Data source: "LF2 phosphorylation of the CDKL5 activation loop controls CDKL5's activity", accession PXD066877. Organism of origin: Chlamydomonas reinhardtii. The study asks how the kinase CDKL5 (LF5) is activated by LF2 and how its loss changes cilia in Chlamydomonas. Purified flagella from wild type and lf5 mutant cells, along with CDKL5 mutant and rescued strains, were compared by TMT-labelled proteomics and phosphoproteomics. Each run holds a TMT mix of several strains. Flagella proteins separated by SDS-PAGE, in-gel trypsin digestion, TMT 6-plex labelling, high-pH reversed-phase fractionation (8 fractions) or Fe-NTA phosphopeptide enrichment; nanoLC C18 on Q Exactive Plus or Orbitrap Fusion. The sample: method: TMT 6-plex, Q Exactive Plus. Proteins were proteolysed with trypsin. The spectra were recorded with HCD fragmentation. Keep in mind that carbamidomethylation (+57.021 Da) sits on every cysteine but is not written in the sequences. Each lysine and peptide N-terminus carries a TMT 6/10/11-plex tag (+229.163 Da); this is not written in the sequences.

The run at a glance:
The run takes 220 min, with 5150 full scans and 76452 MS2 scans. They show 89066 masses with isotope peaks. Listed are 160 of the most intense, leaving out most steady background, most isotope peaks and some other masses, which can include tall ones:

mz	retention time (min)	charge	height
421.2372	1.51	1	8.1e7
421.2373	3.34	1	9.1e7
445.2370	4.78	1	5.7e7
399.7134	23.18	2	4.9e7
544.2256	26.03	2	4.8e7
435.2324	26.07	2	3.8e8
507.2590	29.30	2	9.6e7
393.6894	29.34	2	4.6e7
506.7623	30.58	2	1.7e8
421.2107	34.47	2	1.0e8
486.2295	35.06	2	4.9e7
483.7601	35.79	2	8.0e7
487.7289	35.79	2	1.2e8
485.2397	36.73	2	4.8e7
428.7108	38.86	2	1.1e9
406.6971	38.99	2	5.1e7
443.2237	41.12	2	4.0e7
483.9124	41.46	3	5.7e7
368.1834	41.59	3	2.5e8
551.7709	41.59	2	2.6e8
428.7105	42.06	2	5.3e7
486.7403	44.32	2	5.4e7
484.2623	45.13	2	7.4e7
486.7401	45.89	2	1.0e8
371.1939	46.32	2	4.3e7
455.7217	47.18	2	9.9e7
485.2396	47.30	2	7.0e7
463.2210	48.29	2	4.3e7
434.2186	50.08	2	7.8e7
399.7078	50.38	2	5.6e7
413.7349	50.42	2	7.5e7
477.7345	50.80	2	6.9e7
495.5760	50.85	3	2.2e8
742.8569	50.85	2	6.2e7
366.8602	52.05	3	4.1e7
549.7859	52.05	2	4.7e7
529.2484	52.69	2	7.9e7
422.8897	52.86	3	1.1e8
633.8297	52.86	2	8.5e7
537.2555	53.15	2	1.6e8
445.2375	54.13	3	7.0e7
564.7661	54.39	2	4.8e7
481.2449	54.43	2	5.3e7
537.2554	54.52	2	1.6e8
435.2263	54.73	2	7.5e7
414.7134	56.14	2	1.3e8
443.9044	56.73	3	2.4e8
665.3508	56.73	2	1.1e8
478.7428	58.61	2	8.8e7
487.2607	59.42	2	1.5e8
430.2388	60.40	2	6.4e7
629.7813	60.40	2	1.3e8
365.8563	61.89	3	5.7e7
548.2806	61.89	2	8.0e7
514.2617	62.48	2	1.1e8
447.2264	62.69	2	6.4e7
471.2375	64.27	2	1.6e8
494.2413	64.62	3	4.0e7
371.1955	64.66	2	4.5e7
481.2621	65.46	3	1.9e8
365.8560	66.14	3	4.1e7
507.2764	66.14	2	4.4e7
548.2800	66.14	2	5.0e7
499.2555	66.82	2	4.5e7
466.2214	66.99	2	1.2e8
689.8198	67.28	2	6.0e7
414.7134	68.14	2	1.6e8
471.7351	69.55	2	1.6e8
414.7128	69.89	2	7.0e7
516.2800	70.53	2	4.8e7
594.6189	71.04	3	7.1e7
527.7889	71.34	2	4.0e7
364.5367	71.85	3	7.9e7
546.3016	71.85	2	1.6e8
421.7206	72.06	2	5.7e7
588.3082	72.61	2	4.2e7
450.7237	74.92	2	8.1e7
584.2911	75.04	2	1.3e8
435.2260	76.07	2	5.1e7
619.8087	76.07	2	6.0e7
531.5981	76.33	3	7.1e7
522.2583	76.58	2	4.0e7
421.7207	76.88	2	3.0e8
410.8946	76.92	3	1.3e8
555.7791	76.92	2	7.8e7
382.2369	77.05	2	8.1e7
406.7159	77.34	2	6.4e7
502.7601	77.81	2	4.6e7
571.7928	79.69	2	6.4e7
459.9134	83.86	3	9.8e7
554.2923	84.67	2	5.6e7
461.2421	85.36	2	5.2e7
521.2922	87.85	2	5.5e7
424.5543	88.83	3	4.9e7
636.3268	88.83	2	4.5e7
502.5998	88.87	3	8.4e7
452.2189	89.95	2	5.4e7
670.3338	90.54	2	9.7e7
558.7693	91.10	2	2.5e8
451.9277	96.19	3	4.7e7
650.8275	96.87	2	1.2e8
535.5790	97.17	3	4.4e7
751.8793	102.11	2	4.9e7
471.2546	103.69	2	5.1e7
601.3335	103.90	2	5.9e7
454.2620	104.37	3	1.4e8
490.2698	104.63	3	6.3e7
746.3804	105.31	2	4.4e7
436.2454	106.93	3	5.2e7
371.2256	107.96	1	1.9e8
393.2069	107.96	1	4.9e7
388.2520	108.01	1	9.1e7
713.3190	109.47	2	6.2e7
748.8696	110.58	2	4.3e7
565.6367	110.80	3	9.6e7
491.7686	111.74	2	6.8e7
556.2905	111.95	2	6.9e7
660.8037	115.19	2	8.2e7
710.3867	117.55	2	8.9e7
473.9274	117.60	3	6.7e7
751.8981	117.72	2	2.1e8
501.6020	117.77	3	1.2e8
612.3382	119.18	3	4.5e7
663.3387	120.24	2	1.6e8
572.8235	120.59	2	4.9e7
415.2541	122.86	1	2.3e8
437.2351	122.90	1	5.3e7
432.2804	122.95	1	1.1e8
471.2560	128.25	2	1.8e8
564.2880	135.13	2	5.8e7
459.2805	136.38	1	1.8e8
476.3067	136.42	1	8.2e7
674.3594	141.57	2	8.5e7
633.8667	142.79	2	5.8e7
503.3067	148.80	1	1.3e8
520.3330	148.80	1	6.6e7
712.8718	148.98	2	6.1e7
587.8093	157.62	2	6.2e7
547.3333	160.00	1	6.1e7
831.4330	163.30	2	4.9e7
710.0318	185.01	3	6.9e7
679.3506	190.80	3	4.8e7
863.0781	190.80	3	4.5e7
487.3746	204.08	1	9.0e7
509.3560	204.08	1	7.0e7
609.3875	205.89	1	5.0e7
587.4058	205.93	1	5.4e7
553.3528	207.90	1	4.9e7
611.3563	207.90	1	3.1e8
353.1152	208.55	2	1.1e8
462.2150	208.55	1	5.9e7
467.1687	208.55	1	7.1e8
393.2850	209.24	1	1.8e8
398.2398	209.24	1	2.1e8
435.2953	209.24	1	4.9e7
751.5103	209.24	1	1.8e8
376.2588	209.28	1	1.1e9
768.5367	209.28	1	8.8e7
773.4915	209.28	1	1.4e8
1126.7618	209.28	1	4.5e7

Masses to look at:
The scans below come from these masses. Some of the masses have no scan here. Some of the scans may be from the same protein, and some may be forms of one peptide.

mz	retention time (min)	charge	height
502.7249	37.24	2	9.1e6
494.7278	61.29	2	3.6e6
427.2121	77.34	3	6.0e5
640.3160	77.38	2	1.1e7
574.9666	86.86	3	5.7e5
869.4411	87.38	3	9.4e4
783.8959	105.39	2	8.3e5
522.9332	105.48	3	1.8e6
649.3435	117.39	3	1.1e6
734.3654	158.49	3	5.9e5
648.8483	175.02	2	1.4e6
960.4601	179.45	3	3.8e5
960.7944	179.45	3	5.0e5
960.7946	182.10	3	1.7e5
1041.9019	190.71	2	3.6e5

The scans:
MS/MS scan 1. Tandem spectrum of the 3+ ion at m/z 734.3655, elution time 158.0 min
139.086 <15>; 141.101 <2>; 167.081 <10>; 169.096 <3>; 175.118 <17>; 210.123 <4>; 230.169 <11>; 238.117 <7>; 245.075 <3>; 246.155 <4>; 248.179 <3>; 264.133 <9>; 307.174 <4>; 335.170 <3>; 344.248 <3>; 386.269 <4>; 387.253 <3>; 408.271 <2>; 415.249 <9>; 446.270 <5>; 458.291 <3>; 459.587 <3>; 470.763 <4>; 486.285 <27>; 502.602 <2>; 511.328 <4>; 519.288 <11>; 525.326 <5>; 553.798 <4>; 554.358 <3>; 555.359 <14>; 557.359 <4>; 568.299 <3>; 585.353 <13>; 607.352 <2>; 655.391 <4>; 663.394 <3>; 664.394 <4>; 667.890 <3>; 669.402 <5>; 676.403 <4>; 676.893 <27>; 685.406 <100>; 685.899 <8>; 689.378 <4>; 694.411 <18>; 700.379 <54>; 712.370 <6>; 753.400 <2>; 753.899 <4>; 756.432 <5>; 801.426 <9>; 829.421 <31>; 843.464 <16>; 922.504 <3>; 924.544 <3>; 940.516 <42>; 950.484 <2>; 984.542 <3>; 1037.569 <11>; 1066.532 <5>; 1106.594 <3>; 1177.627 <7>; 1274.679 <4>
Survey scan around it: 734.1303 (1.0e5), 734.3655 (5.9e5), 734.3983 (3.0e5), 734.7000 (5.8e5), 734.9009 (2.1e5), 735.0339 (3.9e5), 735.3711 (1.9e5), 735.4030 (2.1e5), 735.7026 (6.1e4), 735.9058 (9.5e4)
Annotated peaks: 175.118 y1; 246.155 y2; 555.359 y5; 669.402 y6; 756.432 y7; 843.464 y8; 940.516 y9; 470.763 y9²⁺; 1037.569 y10; 519.288 y10²⁺; 415.249 b3; 486.285 b4; 585.353 b5; 700.379 b6; 829.421 b7; 922.504 y9-H2O; 1106.594 y11-H3PO4; 553.798 y11-H3PO4²⁺; 1177.627 y12-H3PO4; 1274.679 y13-H3PO4; 1066.532 b10-H3PO4; 387.253 a3; 458.291 a4; 557.359 a5; 801.426 a7; 141.101 PA-CO internal; 169.096 PA internal; 245.075 DE internal; 230.169 cleaved tag
Ranked matches:
1. GGAAVDEPAS[Phospho]PPSSNPVLAR (prob. 99%)
Source protein: Uncharacterized protein (CHLRE_01g029800v5, A0A2K3E6P4)

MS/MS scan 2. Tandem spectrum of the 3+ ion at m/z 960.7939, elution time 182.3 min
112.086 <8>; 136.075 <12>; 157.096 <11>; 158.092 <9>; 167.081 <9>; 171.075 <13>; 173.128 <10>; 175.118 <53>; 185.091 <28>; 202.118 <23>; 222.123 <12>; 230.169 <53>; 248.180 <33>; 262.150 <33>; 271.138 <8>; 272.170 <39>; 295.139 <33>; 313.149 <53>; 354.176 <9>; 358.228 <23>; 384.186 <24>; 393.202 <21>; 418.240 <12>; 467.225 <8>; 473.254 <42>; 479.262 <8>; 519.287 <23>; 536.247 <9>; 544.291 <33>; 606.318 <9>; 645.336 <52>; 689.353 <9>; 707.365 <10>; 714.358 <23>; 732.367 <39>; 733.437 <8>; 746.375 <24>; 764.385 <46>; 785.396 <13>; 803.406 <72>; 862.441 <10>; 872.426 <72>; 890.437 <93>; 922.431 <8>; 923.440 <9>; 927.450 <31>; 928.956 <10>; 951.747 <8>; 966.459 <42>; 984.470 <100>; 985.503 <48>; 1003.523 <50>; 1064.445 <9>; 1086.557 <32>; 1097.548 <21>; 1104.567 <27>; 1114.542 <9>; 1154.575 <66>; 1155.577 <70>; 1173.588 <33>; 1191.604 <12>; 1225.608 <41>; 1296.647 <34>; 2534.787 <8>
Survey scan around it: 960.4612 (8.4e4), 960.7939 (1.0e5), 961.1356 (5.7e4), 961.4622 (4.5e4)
Annotated peaks: 175.118 y1; 262.150 y2; 418.240 y4; 519.287 y5; 606.318 y6; 707.365 y7; 764.385 y8; 927.450 y9; 984.470 y10; 1097.548 y11; 1154.575 y12; 1225.608 y13; 1296.647 y14; 358.228 b1; 473.254 b2; 544.291 b3; 645.336 b4; 732.367 b5; 803.406 b6; 890.437 b7; 1003.523 b8; 1104.567 b9; 158.092 y1-NH3; 689.353 y7-H2O; 746.375 y8-H2O; 966.459 y10-H2O; 714.358 b5-H2O; 785.396 b6-H2O; 872.426 b7-H2O; 985.503 b8-H2O; 1086.557 b9-H2O; 1173.588 b10-H3PO4; 862.441 a7; 157.096 GV internal; 167.081 PS-H2O internal; 185.091 PS internal; 271.138 QAA internal; 295.139 PSQ-H2O internal; 313.149 PSQ internal; 384.186 PSQA internal; 112.086 imm. R-NH3; 136.075 imm. Y; 230.169 cleaved tag; 1155.577 y12 13C
Ranked matches:
1. QDATSASLTS[Phospho]PSQAAGLGYGTSTGVSR selected as M+1 (prob. 50%)
2. QDATSASLTSPS[Phospho]QAAGLGYGTSTGVSR selected as M+1 (prob. 50%)
These differ only in where the modification sits.
Source protein: Uncharacterized protein (CHLRE_01g029800v5, A0A2K3E6P4)

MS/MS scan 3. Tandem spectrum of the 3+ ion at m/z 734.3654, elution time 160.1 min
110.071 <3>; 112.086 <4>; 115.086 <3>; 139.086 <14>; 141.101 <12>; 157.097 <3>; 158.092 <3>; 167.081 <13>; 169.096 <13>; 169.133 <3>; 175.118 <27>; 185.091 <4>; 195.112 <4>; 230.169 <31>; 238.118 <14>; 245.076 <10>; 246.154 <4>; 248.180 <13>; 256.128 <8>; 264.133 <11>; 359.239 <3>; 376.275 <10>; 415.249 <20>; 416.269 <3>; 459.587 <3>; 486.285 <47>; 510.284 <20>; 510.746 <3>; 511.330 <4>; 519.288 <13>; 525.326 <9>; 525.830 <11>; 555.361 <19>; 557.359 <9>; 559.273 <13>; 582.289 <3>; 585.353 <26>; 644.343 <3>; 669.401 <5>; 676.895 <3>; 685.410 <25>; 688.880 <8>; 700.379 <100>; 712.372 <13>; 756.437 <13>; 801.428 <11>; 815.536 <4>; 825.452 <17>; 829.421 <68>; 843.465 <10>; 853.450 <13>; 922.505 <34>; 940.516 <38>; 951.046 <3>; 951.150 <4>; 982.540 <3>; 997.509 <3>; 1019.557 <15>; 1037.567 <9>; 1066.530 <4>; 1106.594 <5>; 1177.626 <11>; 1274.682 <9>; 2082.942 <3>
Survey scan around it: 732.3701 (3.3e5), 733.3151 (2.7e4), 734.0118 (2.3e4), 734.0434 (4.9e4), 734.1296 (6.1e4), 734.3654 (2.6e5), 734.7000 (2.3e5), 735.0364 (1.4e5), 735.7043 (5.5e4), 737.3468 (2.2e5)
The same precursor as scan 1, but 2 min later. Recurring here: scan 1's y2, y5, y6, y7, y8, y9, y10 and y10²⁺.
Annotated peaks: 175.118 y1; 246.154 y2; 359.239 y3; 555.361 y5; 669.401 y6; 756.437 y7; 843.465 y8; 940.516 y9; 1037.567 y10; 519.288 y10²⁺; 415.249 b3; 486.285 b4; 585.353 b5; 700.379 b6; 829.421 b7; 997.509 b9; 158.092 y1-NH3; 825.452 y8-H2O; 922.505 y9-H2O; 1019.557 y10-H2O; 510.284 y10-H2O²⁺; 1106.594 y11-H3PO4; 1177.626 y12-H3PO4; 1274.682 y13-H3PO4; 1066.530 b10-H3PO4; 557.359 a5; 801.428 a7; 141.101 PA-CO internal; 157.097 PS-CO internal; 167.081 PS-H2O internal; 169.096 PA internal; 185.091 PS internal; 195.112 PP internal; 245.076 DE internal; 582.289 PSSNPV internal; 112.086 imm. R-NH3; 230.169 cleaved tag
Ranked matches:
1. GGAAVDEPAS[Phospho]PPSSNPVLAR (prob. 99%)
Source protein: Uncharacterized protein (CHLRE_01g029800v5, A0A2K3E6P4)

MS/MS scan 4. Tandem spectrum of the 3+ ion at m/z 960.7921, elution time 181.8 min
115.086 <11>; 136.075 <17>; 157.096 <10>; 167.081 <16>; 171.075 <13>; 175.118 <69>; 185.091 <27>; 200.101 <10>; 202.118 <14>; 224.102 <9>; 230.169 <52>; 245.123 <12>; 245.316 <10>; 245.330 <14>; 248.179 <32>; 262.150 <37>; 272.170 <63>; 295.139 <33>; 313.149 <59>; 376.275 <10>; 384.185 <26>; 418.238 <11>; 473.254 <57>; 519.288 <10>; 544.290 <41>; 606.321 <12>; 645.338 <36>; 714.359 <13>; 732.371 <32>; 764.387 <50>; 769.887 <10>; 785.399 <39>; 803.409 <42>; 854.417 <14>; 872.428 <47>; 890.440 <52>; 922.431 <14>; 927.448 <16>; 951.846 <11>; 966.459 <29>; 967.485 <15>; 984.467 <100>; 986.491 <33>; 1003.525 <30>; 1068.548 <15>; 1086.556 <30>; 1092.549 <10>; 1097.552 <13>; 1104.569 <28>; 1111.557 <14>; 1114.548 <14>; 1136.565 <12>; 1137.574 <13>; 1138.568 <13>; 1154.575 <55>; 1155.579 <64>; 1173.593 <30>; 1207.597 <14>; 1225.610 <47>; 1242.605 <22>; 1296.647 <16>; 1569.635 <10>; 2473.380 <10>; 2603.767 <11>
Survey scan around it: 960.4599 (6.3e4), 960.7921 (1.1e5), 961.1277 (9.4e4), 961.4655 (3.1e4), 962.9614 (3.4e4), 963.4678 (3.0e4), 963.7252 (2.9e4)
Annotated peaks: 175.118 y1; 262.150 y2; 418.238 y4; 519.288 y5; 606.321 y6; 764.387 y8; 927.448 y9; 984.467 y10; 1097.552 y11; 1154.575 y12; 1225.610 y13; 1296.647 y14; 473.254 b2; 544.290 b3; 645.338 b4; 732.371 b5; 803.409 b6; 890.440 b7; 1003.525 b8; 1104.569 b9; 245.123 y2-NH3; 966.459 y10-H2O; 1136.565 y12-H2O; 1207.597 y13-H2O; 714.359 b5-H2O; 785.399 b6-H2O; 872.428 b7-H2O; 986.491 b8-NH3; 1086.556 b9-H2O; 1173.593 b10-H3PO4; 157.096 GV internal; 167.081 PS-H2O internal; 185.091 PS internal; 200.101 QA internal; 295.139 PSQ-H2O internal; 313.149 PSQ internal; 384.185 PSQA internal; 136.075 imm. Y; 230.169 cleaved tag; 1137.574 y12-H2O 13C; 1138.568 y12-H2O 13C2; 1155.579 y12 13C
Ranked matches:
1. QDATSASLTS[Phospho]PSQAAGLGYGTSTGVSR selected as M+1 (prob. 85%)
2. QDATSASLTSPS[Phospho]QAAGLGYGTSTGVSR selected as M+1 (prob. 10%)
These differ only in where the modification sits.
Source protein: Uncharacterized protein (CHLRE_01g029800v5, A0A2K3E6P4)

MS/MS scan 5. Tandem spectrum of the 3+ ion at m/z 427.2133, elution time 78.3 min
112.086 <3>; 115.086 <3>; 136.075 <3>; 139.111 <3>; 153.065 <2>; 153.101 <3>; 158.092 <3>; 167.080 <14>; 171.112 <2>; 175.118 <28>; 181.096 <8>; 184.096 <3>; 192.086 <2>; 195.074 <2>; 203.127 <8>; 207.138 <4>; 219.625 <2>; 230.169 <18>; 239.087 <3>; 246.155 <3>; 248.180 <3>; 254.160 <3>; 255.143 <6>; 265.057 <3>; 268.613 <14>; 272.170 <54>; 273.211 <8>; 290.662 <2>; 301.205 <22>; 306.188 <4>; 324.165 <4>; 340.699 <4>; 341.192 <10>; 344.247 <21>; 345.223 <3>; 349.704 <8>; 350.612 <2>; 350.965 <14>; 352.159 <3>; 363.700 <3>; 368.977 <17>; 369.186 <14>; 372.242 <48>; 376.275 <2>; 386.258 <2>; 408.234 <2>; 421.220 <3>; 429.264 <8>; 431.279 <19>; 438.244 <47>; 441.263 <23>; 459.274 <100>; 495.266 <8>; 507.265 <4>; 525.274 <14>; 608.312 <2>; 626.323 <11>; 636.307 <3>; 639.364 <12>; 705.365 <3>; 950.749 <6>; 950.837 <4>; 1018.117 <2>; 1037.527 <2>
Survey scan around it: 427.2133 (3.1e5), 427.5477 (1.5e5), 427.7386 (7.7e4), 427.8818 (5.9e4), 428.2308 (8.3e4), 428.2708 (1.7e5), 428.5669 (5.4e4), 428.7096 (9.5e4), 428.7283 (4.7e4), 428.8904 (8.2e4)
Annotated peaks: 175.118 y1; 272.170 y2; 268.613 y4²⁺; 301.205 b1; 372.242 b2; 459.274 b3; 158.092 y1-NH3; 254.160 y2-H2O; 255.143 y2-NH3; 341.192 y3-H3PO4; 438.244 y4-H3PO4; 219.625 y4-H3PO4²⁺; 525.274 y5-H3PO4; 626.323 y6-H3PO4; 441.263 b3-H2O; 639.364 b5-H2O; 273.211 a1; 344.247 a2; 431.279 a3; 265.057 PS[Phospho] internal; 112.086 imm. R-NH3; 230.169 cleaved tag
Ranked matches:
1. AASPTSPS[Phospho]PR (prob. 99%)
Source protein: Uncharacterized protein (CHLRE_01g029800v5, A0A2K3E6P4)

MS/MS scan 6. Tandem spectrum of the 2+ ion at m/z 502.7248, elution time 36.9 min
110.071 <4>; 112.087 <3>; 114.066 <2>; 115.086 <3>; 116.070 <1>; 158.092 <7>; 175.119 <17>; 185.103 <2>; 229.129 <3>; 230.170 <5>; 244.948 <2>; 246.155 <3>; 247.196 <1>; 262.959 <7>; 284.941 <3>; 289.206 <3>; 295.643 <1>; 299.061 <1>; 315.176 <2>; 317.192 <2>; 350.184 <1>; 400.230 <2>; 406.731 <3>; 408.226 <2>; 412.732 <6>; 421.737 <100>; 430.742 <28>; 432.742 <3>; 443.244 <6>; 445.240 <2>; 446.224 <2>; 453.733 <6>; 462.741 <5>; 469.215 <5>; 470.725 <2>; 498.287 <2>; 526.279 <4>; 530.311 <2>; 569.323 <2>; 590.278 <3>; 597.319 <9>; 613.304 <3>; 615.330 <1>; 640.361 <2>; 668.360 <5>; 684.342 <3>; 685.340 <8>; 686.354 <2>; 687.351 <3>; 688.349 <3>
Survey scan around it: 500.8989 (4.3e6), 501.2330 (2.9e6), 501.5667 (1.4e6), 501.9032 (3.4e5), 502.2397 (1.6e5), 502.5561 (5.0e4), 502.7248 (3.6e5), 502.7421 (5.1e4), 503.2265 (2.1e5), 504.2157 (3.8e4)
Annotated peaks: 175.119 y1; 246.155 y2; 317.192 y3; 158.092 y1-NH3; 229.129 y2-NH3; 400.230 y4-CH4SO; 295.643 y6-H2O²⁺; 443.244 b3-H3PO4; 590.278 b4-H3PO4; 453.733 p-H3PO4²⁺; 470.725 p-CH4SO²⁺; 112.087 imm. R-NH3; 230.170 cleaved tag
Ranked matches:
1. S[Phospho]GSM[Oxidation]AAR (prob. 90%)
2. SGS[Phospho]M[Oxidation]AAR (prob. 10%)
These differ only in where the modification sits.
Source protein: Uncharacterized protein (CHLRE_01g029800v5, A0A2K3E6P4)

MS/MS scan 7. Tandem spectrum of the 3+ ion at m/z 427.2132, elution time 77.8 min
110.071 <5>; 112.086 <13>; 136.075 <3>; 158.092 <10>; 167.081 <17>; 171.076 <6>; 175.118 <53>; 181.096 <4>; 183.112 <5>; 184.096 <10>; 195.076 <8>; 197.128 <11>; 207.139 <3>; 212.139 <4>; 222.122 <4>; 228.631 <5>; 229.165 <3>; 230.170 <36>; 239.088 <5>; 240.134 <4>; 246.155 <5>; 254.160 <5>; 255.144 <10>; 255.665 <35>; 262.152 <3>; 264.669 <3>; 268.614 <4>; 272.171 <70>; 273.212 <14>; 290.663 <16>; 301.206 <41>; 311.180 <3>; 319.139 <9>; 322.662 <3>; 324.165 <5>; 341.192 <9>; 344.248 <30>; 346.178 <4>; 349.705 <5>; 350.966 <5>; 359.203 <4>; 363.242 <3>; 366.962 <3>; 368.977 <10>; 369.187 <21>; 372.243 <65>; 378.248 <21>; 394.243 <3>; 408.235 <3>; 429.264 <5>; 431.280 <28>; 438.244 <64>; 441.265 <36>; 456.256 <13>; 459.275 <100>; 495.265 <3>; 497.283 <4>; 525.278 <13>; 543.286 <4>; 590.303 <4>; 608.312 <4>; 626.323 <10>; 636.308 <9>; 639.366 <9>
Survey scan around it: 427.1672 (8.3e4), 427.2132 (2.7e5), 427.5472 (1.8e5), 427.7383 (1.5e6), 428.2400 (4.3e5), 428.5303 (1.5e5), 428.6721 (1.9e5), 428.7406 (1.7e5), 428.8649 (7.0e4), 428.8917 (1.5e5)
Same precursor as scan 5. A modification may sit on another residue here, which would move the fragments between the two sites. The peaks in common include scan 5's b1, b2, b3, y1 and y2.
Annotated peaks: 175.118 y1; 272.171 y2; 359.203 y3; 456.256 y4; 228.631 y4²⁺; 301.206 b1; 372.243 b2; 459.275 b3; 158.092 y1-NH3; 254.160 y2-H2O; 255.144 y2-NH3; 341.192 y3-H2O; 438.244 y4-H2O; 525.278 y5-H3PO4; 626.323 y6-H3PO4; 441.265 b3-H2O; 639.366 b5-H2O; 273.212 a1; 344.248 a2; 431.280 a3; 112.086 imm. R-NH3; 230.170 cleaved tag
Ranked matches:
1. AASPTS[Phospho]PSPR (prob. 60%)
2. AASPT[Phospho]SPSPR (prob. 25%)
3. AASPTSPS[Phospho]PR (prob. 15%)
These differ only in where the modification sits.
Source protein: Uncharacterized protein (CHLRE_01g029800v5, A0A2K3E6P4)

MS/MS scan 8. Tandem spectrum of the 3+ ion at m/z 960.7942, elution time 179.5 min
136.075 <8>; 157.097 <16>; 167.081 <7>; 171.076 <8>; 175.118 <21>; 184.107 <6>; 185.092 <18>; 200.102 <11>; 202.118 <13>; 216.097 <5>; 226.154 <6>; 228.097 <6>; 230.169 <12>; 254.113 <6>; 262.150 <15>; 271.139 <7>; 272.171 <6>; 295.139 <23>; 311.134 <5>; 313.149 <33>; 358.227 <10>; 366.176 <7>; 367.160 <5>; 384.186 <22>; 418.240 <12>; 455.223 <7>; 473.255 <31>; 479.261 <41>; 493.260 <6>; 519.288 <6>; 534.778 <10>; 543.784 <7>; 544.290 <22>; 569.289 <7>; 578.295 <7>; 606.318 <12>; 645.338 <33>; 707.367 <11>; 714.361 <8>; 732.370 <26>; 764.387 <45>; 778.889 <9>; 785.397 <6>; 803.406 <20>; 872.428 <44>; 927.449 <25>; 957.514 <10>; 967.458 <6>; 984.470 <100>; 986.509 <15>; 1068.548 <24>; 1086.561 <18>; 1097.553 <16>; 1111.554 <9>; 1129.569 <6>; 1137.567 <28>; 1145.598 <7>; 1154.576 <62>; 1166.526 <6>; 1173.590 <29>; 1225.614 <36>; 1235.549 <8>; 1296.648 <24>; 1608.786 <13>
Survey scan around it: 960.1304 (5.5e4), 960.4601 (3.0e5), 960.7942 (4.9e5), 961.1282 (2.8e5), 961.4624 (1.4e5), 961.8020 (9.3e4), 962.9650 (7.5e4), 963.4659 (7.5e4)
Annotated peaks: 175.118 y1; 262.150 y2; 418.240 y4; 519.288 y5; 606.318 y6; 707.367 y7; 764.387 y8; 927.449 y9; 984.470 y10; 1097.553 y11; 1154.576 y12; 1225.614 y13; 1296.648 y14; 1608.786 y17; 358.227 b1; 473.255 b2; 544.290 b3; 645.338 b4; 732.370 b5; 803.406 b6; 455.223 y9-H2O²⁺; 714.361 b5-H2O; 785.397 b6-H2O; 872.428 b7-H3PO4; 1086.561 b9-H3PO4; 1166.526 b9-H2O; 1173.590 b10-H3PO4; 157.097 GV internal; 167.081 SP-H2O internal; 185.092 SP internal; 200.102 QA internal; 216.097 SQ internal; 271.139 QAA internal; 295.139 PSQ-H2O internal; 313.149 PSQ internal; 384.186 PSQA internal; 136.075 imm. Y; 230.169 cleaved tag
Ranked matches:
1. QDATSAS[Phospho]LTSPSQAAGLGYGTSTGVSR selected as M+1 (prob. 98%)
Source protein: Uncharacterized protein (CHLRE_01g029800v5, A0A2K3E6P4)

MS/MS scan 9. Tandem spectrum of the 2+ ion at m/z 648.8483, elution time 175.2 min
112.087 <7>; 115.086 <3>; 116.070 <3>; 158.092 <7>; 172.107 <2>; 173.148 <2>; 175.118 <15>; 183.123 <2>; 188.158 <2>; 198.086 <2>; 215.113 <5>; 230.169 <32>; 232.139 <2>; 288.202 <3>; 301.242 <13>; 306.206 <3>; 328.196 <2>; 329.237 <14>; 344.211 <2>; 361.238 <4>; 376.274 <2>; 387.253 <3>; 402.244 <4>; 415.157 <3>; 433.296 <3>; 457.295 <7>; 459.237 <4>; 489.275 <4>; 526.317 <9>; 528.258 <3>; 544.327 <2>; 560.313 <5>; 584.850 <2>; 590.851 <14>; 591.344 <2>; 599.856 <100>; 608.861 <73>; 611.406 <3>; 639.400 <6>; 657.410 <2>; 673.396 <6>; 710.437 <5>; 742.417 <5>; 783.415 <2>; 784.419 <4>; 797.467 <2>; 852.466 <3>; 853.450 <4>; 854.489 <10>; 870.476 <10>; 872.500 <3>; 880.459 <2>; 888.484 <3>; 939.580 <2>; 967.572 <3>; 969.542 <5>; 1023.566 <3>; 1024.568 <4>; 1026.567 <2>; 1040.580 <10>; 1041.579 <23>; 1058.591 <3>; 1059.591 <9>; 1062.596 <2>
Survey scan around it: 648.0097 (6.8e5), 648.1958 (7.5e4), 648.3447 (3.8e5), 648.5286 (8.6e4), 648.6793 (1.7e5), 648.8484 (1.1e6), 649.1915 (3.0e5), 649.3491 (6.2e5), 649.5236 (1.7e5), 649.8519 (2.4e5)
Annotated peaks: 175.118 y1; 232.139 y2; 402.244 y4; 489.275 y5; 560.313 y6; 673.396 y7; 329.237 b1; 457.295 b2; 158.092 y1-NH3; 215.113 y2-NH3; 328.196 y3-NH3; 742.417 y8-H3PO4; 870.476 y9-H3PO4; 526.317 b3-H3PO4; 639.400 b4-H3PO4; 710.437 b5-H3PO4; 797.467 b6-H3PO4; 854.489 b7-H3PO4; 967.572 b8-H3PO4; 301.242 a1; 599.856 p-H3PO4²⁺; 112.087 imm. R-NH3; 230.169 cleaved tag
Ranked matches:
1. VQS[Phospho]LASGLGR (prob. 99%)
Source protein: Uncharacterized protein (CHLRE_01g029800v5, A0A2K3E6P4)

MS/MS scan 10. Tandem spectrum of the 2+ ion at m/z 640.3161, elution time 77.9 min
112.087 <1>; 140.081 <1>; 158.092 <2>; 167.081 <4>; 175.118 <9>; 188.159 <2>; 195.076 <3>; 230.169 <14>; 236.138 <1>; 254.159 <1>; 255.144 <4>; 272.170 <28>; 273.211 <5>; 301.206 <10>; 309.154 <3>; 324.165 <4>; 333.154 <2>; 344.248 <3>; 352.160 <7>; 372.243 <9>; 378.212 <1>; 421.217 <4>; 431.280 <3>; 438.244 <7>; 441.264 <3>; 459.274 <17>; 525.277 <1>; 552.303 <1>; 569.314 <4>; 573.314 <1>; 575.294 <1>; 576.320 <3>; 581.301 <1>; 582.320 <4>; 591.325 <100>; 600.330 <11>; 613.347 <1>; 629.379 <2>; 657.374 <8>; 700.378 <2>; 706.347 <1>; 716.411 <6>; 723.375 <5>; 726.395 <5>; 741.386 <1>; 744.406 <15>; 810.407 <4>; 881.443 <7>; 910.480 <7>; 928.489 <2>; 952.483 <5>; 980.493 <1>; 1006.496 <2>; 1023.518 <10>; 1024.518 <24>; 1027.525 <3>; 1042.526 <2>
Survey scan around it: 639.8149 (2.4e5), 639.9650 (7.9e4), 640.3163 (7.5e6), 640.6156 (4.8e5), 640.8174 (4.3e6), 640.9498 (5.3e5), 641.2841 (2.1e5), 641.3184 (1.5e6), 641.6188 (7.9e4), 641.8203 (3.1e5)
The same neutral mass as scan 5, in a different charge state and at about the same time. Recurring here: that scan's b1, b2, b3, y1 and y2.
Annotated peaks: 175.118 y1; 272.170 y2; 301.206 b1; 372.243 b2; 459.274 b3; 657.374 b5; 744.406 b6; 158.092 y1-NH3; 254.159 y2-H2O; 255.144 y2-NH3; 438.244 y4-H3PO4; 525.277 y5-H3PO4; 723.375 y7-H3PO4; 810.407 y8-H3PO4; 881.443 y9-H3PO4; 441.264 b3-H2O; 726.395 b6-H2O; 910.480 b8-H3PO4; 273.211 a1; 344.248 a2; 431.280 a3; 629.379 a5; 716.411 a6; 591.325 p-H3PO4²⁺; 112.087 imm. R-NH3; 230.169 cleaved tag
Ranked matches:
1. AASPTSPS[Phospho]PR (prob. 98%)
Source protein: Uncharacterized protein (CHLRE_01g029800v5, A0A2K3E6P4)

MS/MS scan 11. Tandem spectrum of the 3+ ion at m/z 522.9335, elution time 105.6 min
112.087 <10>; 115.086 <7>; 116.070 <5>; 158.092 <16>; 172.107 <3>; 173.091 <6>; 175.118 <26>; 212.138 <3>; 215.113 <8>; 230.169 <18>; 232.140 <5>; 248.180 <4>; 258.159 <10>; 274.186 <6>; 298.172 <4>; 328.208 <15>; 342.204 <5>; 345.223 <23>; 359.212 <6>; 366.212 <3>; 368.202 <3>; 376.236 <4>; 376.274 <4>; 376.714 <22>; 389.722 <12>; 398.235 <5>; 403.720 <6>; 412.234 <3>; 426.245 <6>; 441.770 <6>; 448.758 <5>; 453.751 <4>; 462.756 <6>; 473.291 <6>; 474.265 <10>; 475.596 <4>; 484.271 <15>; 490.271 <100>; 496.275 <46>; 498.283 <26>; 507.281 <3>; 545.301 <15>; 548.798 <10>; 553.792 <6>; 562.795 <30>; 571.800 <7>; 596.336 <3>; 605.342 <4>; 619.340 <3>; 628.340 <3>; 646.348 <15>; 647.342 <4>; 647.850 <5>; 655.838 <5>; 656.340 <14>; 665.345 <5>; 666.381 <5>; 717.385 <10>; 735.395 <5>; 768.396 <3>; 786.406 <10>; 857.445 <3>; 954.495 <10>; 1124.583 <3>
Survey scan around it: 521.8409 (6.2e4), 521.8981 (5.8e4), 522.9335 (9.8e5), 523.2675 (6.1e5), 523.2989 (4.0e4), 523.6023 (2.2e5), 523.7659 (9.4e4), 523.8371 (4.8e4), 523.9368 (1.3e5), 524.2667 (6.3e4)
Annotated peaks: 175.118 y1; 232.140 y2; 345.223 y3; 474.265 y4; 545.301 y5; 646.348 y6; 717.385 y7; 359.212 b1; 258.159 b2²⁺; 342.204 b4²⁺; 158.092 y1-NH3; 215.113 y2-NH3; 628.340 y6-H2O; 786.406 y8-H3PO4; 857.445 y9-H3PO4; 954.495 y10-H3PO4; 498.283 b2-NH3; 298.172 b3-NH3²⁺; 376.714 b5-H3PO4²⁺; 412.234 b6-H3PO4²⁺; 462.756 b7-H3PO4²⁺; 1124.583 b9-H3PO4; 562.795 b9-H3PO4²⁺; 619.340 b10-H3PO4²⁺; 647.850 b11-H3PO4²⁺; 490.271 p-H3PO4³⁺; 173.091 AT internal; 112.087 imm. R-NH3; 230.169 cleaved tag
Ranked matches:
1. ERPAS[Phospho]ATAELGR (prob. 99%)
Source protein: Uncharacterized protein (CHLRE_01g029800v5, A0A2K3E6P4)

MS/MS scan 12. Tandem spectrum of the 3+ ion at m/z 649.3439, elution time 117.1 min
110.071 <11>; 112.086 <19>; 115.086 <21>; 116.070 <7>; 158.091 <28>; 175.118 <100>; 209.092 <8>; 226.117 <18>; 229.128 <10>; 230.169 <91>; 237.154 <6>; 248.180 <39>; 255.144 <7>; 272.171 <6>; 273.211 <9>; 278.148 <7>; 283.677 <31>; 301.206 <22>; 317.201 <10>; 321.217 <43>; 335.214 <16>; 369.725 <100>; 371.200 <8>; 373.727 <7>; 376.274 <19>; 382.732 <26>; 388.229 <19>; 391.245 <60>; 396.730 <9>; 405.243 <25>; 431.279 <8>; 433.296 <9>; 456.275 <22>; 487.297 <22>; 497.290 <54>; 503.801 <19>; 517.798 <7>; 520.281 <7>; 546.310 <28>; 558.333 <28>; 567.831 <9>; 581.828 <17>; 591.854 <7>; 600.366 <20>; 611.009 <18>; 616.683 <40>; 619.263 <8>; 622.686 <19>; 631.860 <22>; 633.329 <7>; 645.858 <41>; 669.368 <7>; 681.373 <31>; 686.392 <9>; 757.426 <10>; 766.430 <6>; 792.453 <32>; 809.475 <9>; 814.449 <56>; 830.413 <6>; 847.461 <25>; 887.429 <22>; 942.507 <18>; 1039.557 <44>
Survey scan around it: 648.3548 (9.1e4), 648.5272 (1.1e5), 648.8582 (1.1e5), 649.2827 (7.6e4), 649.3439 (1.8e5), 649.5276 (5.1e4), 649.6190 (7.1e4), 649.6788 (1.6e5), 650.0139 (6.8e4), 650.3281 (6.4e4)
Annotated peaks: 175.118 y1; 388.229 y4; 487.297 y5; 558.333 y6; 686.392 y7; 757.426 y8; 814.449 y9; 942.507 y10; 1039.557 y11; 520.281 y11²⁺; 317.201 b1; 237.154 b2²⁺; 335.214 b4²⁺; 158.091 y1-NH3; 229.128 y2-NH3; 371.200 y4-NH3; 669.368 y7-NH3; 456.275 b2-NH3; 369.725 b5-H3PO4²⁺; 809.475 b6-H3PO4; 405.243 b6-H3PO4²⁺; 517.798 b8-H3PO4²⁺; 546.310 b9-H3PO4²⁺; 581.828 b10-H3PO4²⁺; 645.858 b11-H3PO4²⁺; 681.373 b12-H3PO4²⁺; 766.430 b14-H3PO4²⁺; 616.683 p-H3PO4³⁺; 226.117 PQ internal; 112.086 imm. R-NH3; 230.169 cleaved tag
Ranked matches:
1. SRPVS[Phospho]APQGAQAVAAAR (prob. 99%)
Source protein: Uncharacterized protein (CHLRE_01g029800v5, A0A2K3E6P4)

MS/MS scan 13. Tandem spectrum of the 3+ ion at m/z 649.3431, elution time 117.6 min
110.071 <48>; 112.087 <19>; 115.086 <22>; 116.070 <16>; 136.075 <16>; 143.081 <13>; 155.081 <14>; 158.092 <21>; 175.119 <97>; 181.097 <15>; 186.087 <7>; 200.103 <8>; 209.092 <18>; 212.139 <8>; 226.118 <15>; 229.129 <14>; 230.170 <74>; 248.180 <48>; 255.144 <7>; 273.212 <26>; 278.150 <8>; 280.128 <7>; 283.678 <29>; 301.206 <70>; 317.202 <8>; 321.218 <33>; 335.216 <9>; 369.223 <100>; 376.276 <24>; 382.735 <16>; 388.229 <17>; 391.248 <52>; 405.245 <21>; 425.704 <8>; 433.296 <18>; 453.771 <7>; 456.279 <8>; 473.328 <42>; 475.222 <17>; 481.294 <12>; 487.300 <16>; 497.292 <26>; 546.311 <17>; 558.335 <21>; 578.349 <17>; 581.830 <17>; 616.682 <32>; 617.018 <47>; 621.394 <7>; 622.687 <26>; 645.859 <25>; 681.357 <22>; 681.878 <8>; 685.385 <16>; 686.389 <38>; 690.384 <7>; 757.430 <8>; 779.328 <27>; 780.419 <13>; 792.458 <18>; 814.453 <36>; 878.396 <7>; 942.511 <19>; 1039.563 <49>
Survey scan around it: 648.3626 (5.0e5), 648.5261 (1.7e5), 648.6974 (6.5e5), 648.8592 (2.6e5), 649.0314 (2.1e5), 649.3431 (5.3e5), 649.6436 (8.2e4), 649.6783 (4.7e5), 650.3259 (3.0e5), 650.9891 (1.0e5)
The same precursor as scan 12. Shared peaks include that scan's y4, y5, y6, y7, y8, y9, y10 and y11.
Annotated peaks: 175.119 y1; 388.229 y4; 487.300 y5; 558.335 y6; 686.389 y7; 757.430 y8; 814.453 y9; 942.511 y10; 1039.563 y11; 317.202 b1; 335.216 b4²⁺; 158.092 y1-NH3; 229.129 y2-NH3; 456.279 b2-NH3; 405.245 b6-H3PO4²⁺; 453.771 b7-H3PO4²⁺; 546.311 b9-H3PO4²⁺; 581.830 b10-H3PO4²⁺; 645.859 b11-H3PO4²⁺; 616.682 p-H3PO4³⁺; 112.087 imm. R-NH3; 230.170 cleaved tag; 617.018 p-H3PO4³⁺ 13C
Ranked matches:
1. SRPVS[Phospho]APQGAQAVAAAR (prob. 99%)
Source protein: Uncharacterized protein (CHLRE_01g029800v5, A0A2K3E6P4)

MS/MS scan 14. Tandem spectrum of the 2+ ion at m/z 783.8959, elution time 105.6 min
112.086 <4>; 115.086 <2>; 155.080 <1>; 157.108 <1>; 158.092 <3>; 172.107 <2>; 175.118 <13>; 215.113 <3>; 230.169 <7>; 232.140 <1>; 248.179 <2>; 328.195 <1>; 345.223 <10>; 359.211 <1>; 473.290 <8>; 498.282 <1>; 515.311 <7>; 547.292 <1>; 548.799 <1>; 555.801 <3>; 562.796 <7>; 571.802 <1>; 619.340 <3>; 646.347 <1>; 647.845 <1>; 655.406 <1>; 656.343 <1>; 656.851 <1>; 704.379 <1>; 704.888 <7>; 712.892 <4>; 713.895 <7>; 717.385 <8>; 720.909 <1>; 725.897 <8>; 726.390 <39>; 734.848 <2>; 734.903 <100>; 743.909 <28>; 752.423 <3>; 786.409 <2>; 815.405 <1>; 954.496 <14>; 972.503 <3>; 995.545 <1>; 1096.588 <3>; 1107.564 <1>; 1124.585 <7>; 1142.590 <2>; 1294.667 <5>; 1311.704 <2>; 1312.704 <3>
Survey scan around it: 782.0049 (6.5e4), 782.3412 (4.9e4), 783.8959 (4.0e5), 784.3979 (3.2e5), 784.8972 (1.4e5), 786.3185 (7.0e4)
Same neutral mass as scan 11, in a different charge state and at about the same time. The peaks in common include that scan's b1, y1, y2, y3, y6 and y7.
Annotated peaks: 175.118 y1; 232.140 y2; 345.223 y3; 646.347 y6; 717.385 y7; 359.211 b1; 515.311 b2; 157.108 y1-H2O; 158.092 y1-NH3; 215.113 y2-NH3; 328.195 y3-NH3; 786.409 y8-H3PO4; 954.496 y10-H3PO4; 555.801 y11-H3PO4²⁺; 498.282 b2-NH3; 752.423 b5-H3PO4; 995.545 b8-H3PO4; 1124.585 b9-H3PO4; 562.796 b9-H3PO4²⁺; 619.340 b10-H3PO4²⁺; 647.845 b11-H3PO4²⁺; 734.903 p-H3PO4²⁺; 112.086 imm. R-NH3; 230.169 cleaved tag
Ranked matches:
1. ERPAS[Phospho]ATAELGR (prob. 99%)
Source protein: Uncharacterized protein (CHLRE_01g029800v5, A0A2K3E6P4)

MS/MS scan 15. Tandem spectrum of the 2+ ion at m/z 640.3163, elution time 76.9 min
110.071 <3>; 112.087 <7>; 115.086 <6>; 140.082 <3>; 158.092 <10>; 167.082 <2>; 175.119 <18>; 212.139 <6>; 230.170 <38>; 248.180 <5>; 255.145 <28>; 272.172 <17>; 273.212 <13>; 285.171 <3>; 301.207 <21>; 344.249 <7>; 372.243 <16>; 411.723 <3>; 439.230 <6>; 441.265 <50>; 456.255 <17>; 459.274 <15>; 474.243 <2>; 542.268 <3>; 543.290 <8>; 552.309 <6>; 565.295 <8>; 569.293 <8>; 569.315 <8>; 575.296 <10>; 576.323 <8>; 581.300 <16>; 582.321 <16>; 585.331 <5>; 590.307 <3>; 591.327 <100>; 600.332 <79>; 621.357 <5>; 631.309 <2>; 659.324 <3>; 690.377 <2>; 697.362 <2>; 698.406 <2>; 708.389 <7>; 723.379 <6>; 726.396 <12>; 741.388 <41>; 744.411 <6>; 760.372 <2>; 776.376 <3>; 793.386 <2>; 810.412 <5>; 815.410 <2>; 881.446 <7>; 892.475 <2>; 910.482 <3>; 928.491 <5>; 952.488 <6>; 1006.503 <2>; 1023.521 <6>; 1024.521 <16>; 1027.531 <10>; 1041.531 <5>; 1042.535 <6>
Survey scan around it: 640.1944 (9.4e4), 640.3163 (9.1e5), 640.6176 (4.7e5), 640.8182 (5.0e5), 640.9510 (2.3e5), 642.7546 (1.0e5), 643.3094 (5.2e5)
Same neutral mass as scan 5, at another charge. A modification may sit on another residue here, which would move the fragments between the two sites. Recurring here: scan 5's b1, b2, y1 and y2.
Annotated peaks: 175.119 y1; 272.172 y2; 456.255 y4; 543.290 y5; 741.388 y7; 301.207 b1; 372.243 b2; 158.092 y1-NH3; 255.145 y2-NH3; 439.230 y4-NH3; 723.379 y7-H2O; 810.412 y8-H3PO4; 881.446 y9-H3PO4; 441.265 b3-H3PO4; 726.396 b6-H3PO4; 910.482 b8-H3PO4; 273.212 a1; 344.249 a2; 591.327 p-H3PO4²⁺; 631.309 p-H2O²⁺; 112.087 imm. R-NH3; 230.170 cleaved tag
Ranked matches:
1. AAS[Phospho]PTSPSPR (prob. 98%)
Source protein: Uncharacterized protein (CHLRE_01g029800v5, A0A2K3E6P4)

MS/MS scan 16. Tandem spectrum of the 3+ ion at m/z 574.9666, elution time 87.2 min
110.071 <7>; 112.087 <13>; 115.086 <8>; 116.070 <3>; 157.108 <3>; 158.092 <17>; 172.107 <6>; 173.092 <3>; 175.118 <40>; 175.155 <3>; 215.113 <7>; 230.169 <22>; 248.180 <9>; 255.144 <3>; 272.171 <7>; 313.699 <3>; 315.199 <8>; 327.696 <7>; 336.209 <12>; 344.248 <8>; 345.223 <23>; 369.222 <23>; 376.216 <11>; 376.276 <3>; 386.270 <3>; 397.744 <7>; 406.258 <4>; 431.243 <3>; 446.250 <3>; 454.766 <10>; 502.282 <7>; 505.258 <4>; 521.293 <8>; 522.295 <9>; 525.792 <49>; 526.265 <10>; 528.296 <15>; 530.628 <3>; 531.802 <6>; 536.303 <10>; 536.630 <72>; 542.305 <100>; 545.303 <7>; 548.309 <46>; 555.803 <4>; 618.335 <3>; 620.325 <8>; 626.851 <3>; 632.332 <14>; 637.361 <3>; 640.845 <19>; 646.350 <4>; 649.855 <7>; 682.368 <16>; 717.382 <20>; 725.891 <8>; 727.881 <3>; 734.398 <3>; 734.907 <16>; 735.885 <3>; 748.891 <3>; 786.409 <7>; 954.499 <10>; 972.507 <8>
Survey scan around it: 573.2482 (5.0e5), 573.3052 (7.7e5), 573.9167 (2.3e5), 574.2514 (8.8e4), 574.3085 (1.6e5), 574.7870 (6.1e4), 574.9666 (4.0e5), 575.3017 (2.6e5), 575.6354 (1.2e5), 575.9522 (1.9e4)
Against scan 11, this peptide measures about 156.10 Da heavier. Shared peaks include scan 11's y1, y3, y5, y6 and y7. Moved by the same mass, divided by the ion's charge: scan 11's b2²⁺ to 336.209 (b3²⁺ here).
Annotated peaks: 175.118 y1; 345.223 y3; 545.303 y5; 646.350 y6; 717.382 y7; 386.270 b1; 336.209 b3²⁺; 157.108 y1-H2O; 158.092 y1-NH3; 215.113 y2-NH3; 786.409 y8-H3PO4; 954.499 y10-H3PO4; 555.803 y11-H3PO4²⁺; 620.325 y12-H3PO4²⁺; 327.696 b3-NH3²⁺; 454.766 b6-H3PO4²⁺; 640.845 b10-H3PO4²⁺; 542.305 p-H3PO4³⁺; 112.087 imm. R-NH3; 230.169 cleaved tag
Ranked matches:
1. RERPAS[Phospho]ATAELGR (prob. 99%)
Source protein: Uncharacterized protein (CHLRE_01g029800v5, A0A2K3E6P4)

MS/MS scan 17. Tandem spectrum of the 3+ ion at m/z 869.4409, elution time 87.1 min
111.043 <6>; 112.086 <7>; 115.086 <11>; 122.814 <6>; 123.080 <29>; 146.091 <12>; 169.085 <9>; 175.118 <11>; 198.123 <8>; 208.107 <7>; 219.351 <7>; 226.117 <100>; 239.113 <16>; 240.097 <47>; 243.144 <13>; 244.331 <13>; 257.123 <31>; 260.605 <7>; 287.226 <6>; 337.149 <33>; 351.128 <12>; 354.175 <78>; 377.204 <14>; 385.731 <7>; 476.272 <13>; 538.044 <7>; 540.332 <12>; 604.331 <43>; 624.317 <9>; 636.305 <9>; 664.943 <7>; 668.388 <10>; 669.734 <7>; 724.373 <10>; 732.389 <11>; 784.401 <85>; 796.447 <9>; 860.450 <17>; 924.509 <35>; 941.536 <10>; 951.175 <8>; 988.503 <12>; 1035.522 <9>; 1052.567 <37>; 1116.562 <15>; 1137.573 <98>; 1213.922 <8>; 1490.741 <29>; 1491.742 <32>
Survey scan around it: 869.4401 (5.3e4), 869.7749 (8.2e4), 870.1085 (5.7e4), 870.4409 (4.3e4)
Annotated peaks: 175.118 y1; 784.401 y6; 1137.573 y9; 1490.741 y12; 377.204 b1; 476.272 b2; 604.331 b3; 732.389 b4; 860.450 b5; 988.503 b6; 1116.562 b7; 540.332 b3-CH4SO; 668.388 b4-CH4SO; 796.447 b5-CH4SO; 924.509 b6-CH4SO; 1052.567 b7-CH4SO; 354.175 QQP internal; 112.086 imm. R-NH3; 1491.742 y12 13C
Ranked matches:
1. M[Oxidation]VQQQQQPQQPQQPQQQQR (prob. 99%)
Source protein: Uncharacterized protein (CHLRE_01g029800v5, A0A2K3E6P4)

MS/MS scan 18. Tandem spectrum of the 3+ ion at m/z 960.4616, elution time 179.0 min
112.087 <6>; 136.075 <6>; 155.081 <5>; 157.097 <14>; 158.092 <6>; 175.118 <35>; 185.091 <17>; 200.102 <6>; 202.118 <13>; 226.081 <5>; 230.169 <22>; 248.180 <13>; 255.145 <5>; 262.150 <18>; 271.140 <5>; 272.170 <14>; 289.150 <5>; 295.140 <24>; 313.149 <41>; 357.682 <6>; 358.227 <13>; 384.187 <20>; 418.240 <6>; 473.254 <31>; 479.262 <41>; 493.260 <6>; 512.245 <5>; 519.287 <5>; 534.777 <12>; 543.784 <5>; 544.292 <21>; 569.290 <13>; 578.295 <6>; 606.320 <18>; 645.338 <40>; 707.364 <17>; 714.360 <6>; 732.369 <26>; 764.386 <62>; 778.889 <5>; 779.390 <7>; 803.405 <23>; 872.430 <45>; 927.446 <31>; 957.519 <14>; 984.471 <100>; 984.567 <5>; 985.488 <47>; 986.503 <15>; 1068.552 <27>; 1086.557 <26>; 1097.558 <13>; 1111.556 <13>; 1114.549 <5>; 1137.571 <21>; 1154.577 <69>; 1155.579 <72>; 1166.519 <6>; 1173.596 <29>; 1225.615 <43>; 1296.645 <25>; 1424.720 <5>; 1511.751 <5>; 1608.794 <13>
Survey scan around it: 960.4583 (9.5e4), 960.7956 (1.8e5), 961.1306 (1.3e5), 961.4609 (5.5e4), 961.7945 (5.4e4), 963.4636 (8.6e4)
Annotated peaks: 175.118 y1; 262.150 y2; 418.240 y4; 519.287 y5; 606.320 y6; 707.364 y7; 764.386 y8; 927.446 y9; 984.471 y10; 1097.558 y11; 1154.577 y12; 1225.615 y13; 1296.645 y14; 1424.720 y15; 1511.751 y16; 1608.794 y17; 358.227 b1; 473.254 b2; 544.292 b3; 645.338 b4; 732.369 b5; 803.405 b6; 158.092 y1-NH3; 714.360 b5-H2O; 872.430 b7-H3PO4; 1086.557 b9-H3PO4; 1166.519 b9-H2O; 1173.596 b10-H3PO4; 157.097 GV internal; 185.091 SP internal; 200.102 QA internal; 271.140 QAA internal; 295.140 PSQ-H2O internal; 313.149 PSQ internal; 384.187 PSQA internal; 512.245 PSQAAG internal; 112.087 imm. R-NH3; 136.075 imm. Y; 230.169 cleaved tag; 1155.579 y12 13C
Ranked matches:
1. QDATSAS[Phospho]LTSPSQAAGLGYGTSTGVSR (prob. 95%)
Source protein: Uncharacterized protein (CHLRE_01g029800v5, A0A2K3E6P4)

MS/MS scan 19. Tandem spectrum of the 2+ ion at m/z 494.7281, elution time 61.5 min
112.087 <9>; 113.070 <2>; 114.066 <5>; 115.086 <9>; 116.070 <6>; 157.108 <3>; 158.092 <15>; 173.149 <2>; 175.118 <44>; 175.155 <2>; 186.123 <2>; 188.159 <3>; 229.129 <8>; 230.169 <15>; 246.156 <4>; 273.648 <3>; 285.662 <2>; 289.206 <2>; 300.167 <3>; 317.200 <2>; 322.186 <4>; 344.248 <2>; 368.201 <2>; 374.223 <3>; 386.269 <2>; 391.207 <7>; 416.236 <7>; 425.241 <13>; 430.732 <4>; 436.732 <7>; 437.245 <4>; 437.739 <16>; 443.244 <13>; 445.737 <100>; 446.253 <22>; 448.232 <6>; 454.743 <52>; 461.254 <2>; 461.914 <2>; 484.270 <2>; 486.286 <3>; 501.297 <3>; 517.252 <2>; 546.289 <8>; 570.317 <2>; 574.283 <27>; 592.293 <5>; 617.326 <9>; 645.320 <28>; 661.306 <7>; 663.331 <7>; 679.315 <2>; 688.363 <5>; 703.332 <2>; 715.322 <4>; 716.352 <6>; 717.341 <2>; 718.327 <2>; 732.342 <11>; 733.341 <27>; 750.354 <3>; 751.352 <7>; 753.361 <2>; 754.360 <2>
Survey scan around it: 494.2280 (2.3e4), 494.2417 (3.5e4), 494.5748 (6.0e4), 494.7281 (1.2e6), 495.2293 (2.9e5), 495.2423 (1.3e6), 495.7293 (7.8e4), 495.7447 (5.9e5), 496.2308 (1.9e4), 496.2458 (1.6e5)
Annotated peaks: 175.118 y1; 246.156 y2; 448.232 y4; 317.200 b1; 374.223 b2; 157.108 y1-H2O; 158.092 y1-NH3; 229.129 y2-NH3; 300.167 y3-NH3; 517.252 y5-H3PO4; 443.244 b3-H3PO4; 574.283 b4-H3PO4; 645.320 b5-H3PO4; 716.352 b6-H3PO4; 289.206 a1; 445.737 p-H3PO4²⁺; 112.087 imm. R-NH3; 230.169 cleaved tag
Ranked matches:
1. SGS[Phospho]MAAR (prob. 98%)
Source protein: Uncharacterized protein (CHLRE_01g029800v5, A0A2K3E6P4)

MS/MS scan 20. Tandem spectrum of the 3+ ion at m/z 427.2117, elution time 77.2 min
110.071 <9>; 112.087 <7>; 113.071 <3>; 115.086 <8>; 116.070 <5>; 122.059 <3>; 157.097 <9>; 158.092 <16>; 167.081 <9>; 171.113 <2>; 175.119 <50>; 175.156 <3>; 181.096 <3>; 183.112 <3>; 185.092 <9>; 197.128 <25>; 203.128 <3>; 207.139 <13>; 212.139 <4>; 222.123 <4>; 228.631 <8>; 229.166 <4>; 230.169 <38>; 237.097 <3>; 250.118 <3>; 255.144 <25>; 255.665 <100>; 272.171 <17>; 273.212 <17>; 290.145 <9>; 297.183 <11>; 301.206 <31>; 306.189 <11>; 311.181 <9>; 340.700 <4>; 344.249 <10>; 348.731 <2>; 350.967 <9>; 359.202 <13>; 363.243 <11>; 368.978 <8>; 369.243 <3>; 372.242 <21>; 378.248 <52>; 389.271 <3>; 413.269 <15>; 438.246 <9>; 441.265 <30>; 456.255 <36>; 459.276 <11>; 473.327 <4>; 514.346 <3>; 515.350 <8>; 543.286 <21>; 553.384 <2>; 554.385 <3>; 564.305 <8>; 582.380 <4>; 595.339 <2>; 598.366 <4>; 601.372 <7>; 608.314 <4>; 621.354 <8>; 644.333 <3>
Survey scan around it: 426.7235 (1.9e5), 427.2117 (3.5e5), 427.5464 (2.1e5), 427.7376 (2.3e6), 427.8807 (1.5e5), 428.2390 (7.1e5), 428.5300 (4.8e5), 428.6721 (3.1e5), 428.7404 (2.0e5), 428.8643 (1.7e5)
The same neutral mass as scan 10, at another charge. A modification may sit on another residue here, which would move the fragments between the two sites. Shared peaks include that scan's b1, b2, y1 and y2.
Annotated peaks: 175.119 y1; 272.171 y2; 359.202 y3; 456.255 y4; 228.631 y4²⁺; 543.286 y5; 644.333 y6; 301.206 b1; 372.242 b2; 158.092 y1-NH3; 255.144 y2-NH3; 438.246 y4-H2O; 441.265 b3-H3PO4; 273.212 a1; 344.249 a2; 112.087 imm. R-NH3; 230.169 cleaved tag
Ranked matches:
1. AAS[Phospho]PTSPSPR (prob. 75%)
2. AASPT[Phospho]SPSPR (prob. 20%)
These differ only in where the modification sits.
Source protein: Uncharacterized protein (CHLRE_01g029800v5, A0A2K3E6P4)

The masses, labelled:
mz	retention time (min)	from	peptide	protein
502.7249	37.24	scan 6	S[Phospho]GSM[Oxidation]AAR (site uncertain)	Uncharacterized protein (A0A2K3E6P4)
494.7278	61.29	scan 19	SGS[Phospho]MAAR	Uncharacterized protein (A0A2K3E6P4)
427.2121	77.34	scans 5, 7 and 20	AASPTSPS[Phospho]PR	Uncharacterized protein (A0A2K3E6P4)
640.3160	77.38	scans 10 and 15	AASPTSPS[Phospho]PR	Uncharacterized protein (A0A2K3E6P4)
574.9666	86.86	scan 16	RERPAS[Phospho]ATAELGR	Uncharacterized protein (A0A2K3E6P4)
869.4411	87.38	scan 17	M[Oxidation]VQQQQQPQQPQQPQQQQR	Uncharacterized protein (A0A2K3E6P4)
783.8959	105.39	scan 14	ERPAS[Phospho]ATAELGR	Uncharacterized protein (A0A2K3E6P4)
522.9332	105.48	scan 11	ERPAS[Phospho]ATAELGR	Uncharacterized protein (A0A2K3E6P4)
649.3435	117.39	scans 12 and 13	SRPVS[Phospho]APQGAQAVAAAR	Uncharacterized protein (A0A2K3E6P4)
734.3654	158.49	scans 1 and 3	GGAAVDEPAS[Phospho]PPSSNPVLAR	Uncharacterized protein (A0A2K3E6P4)
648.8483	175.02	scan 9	VQS[Phospho]LASGLGR	Uncharacterized protein (A0A2K3E6P4)
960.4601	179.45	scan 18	QDATSAS[Phospho]LTSPSQAAGLGYGTSTGVSR	Uncharacterized protein (A0A2K3E6P4)
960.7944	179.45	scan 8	QDATSAS[Phospho]LTSPSQAAGLGYGTSTGVSR selected as M+1	Uncharacterized protein (A0A2K3E6P4)
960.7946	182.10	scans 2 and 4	QDATSASLTS[Phospho]PSQAAGLGYGTSTGVSR selected as M+1 (site uncertain)	Uncharacterized protein (A0A2K3E6P4)
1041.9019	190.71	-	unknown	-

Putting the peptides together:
- Scans 1, 2, 3, 4, 5, 6, 7, 8, 9, 10, 11, 12, 13, 14, 15, 16, 17, 18, 19 and 20: 9 peptides of Uncharacterized protein (CHLRE_01g029800v5, A0A2K3E6P4). These scans cover residues 296-302, 542-551, 717-729, 733-769, 773-792, 798-816 and 833-849 of its 963 residues.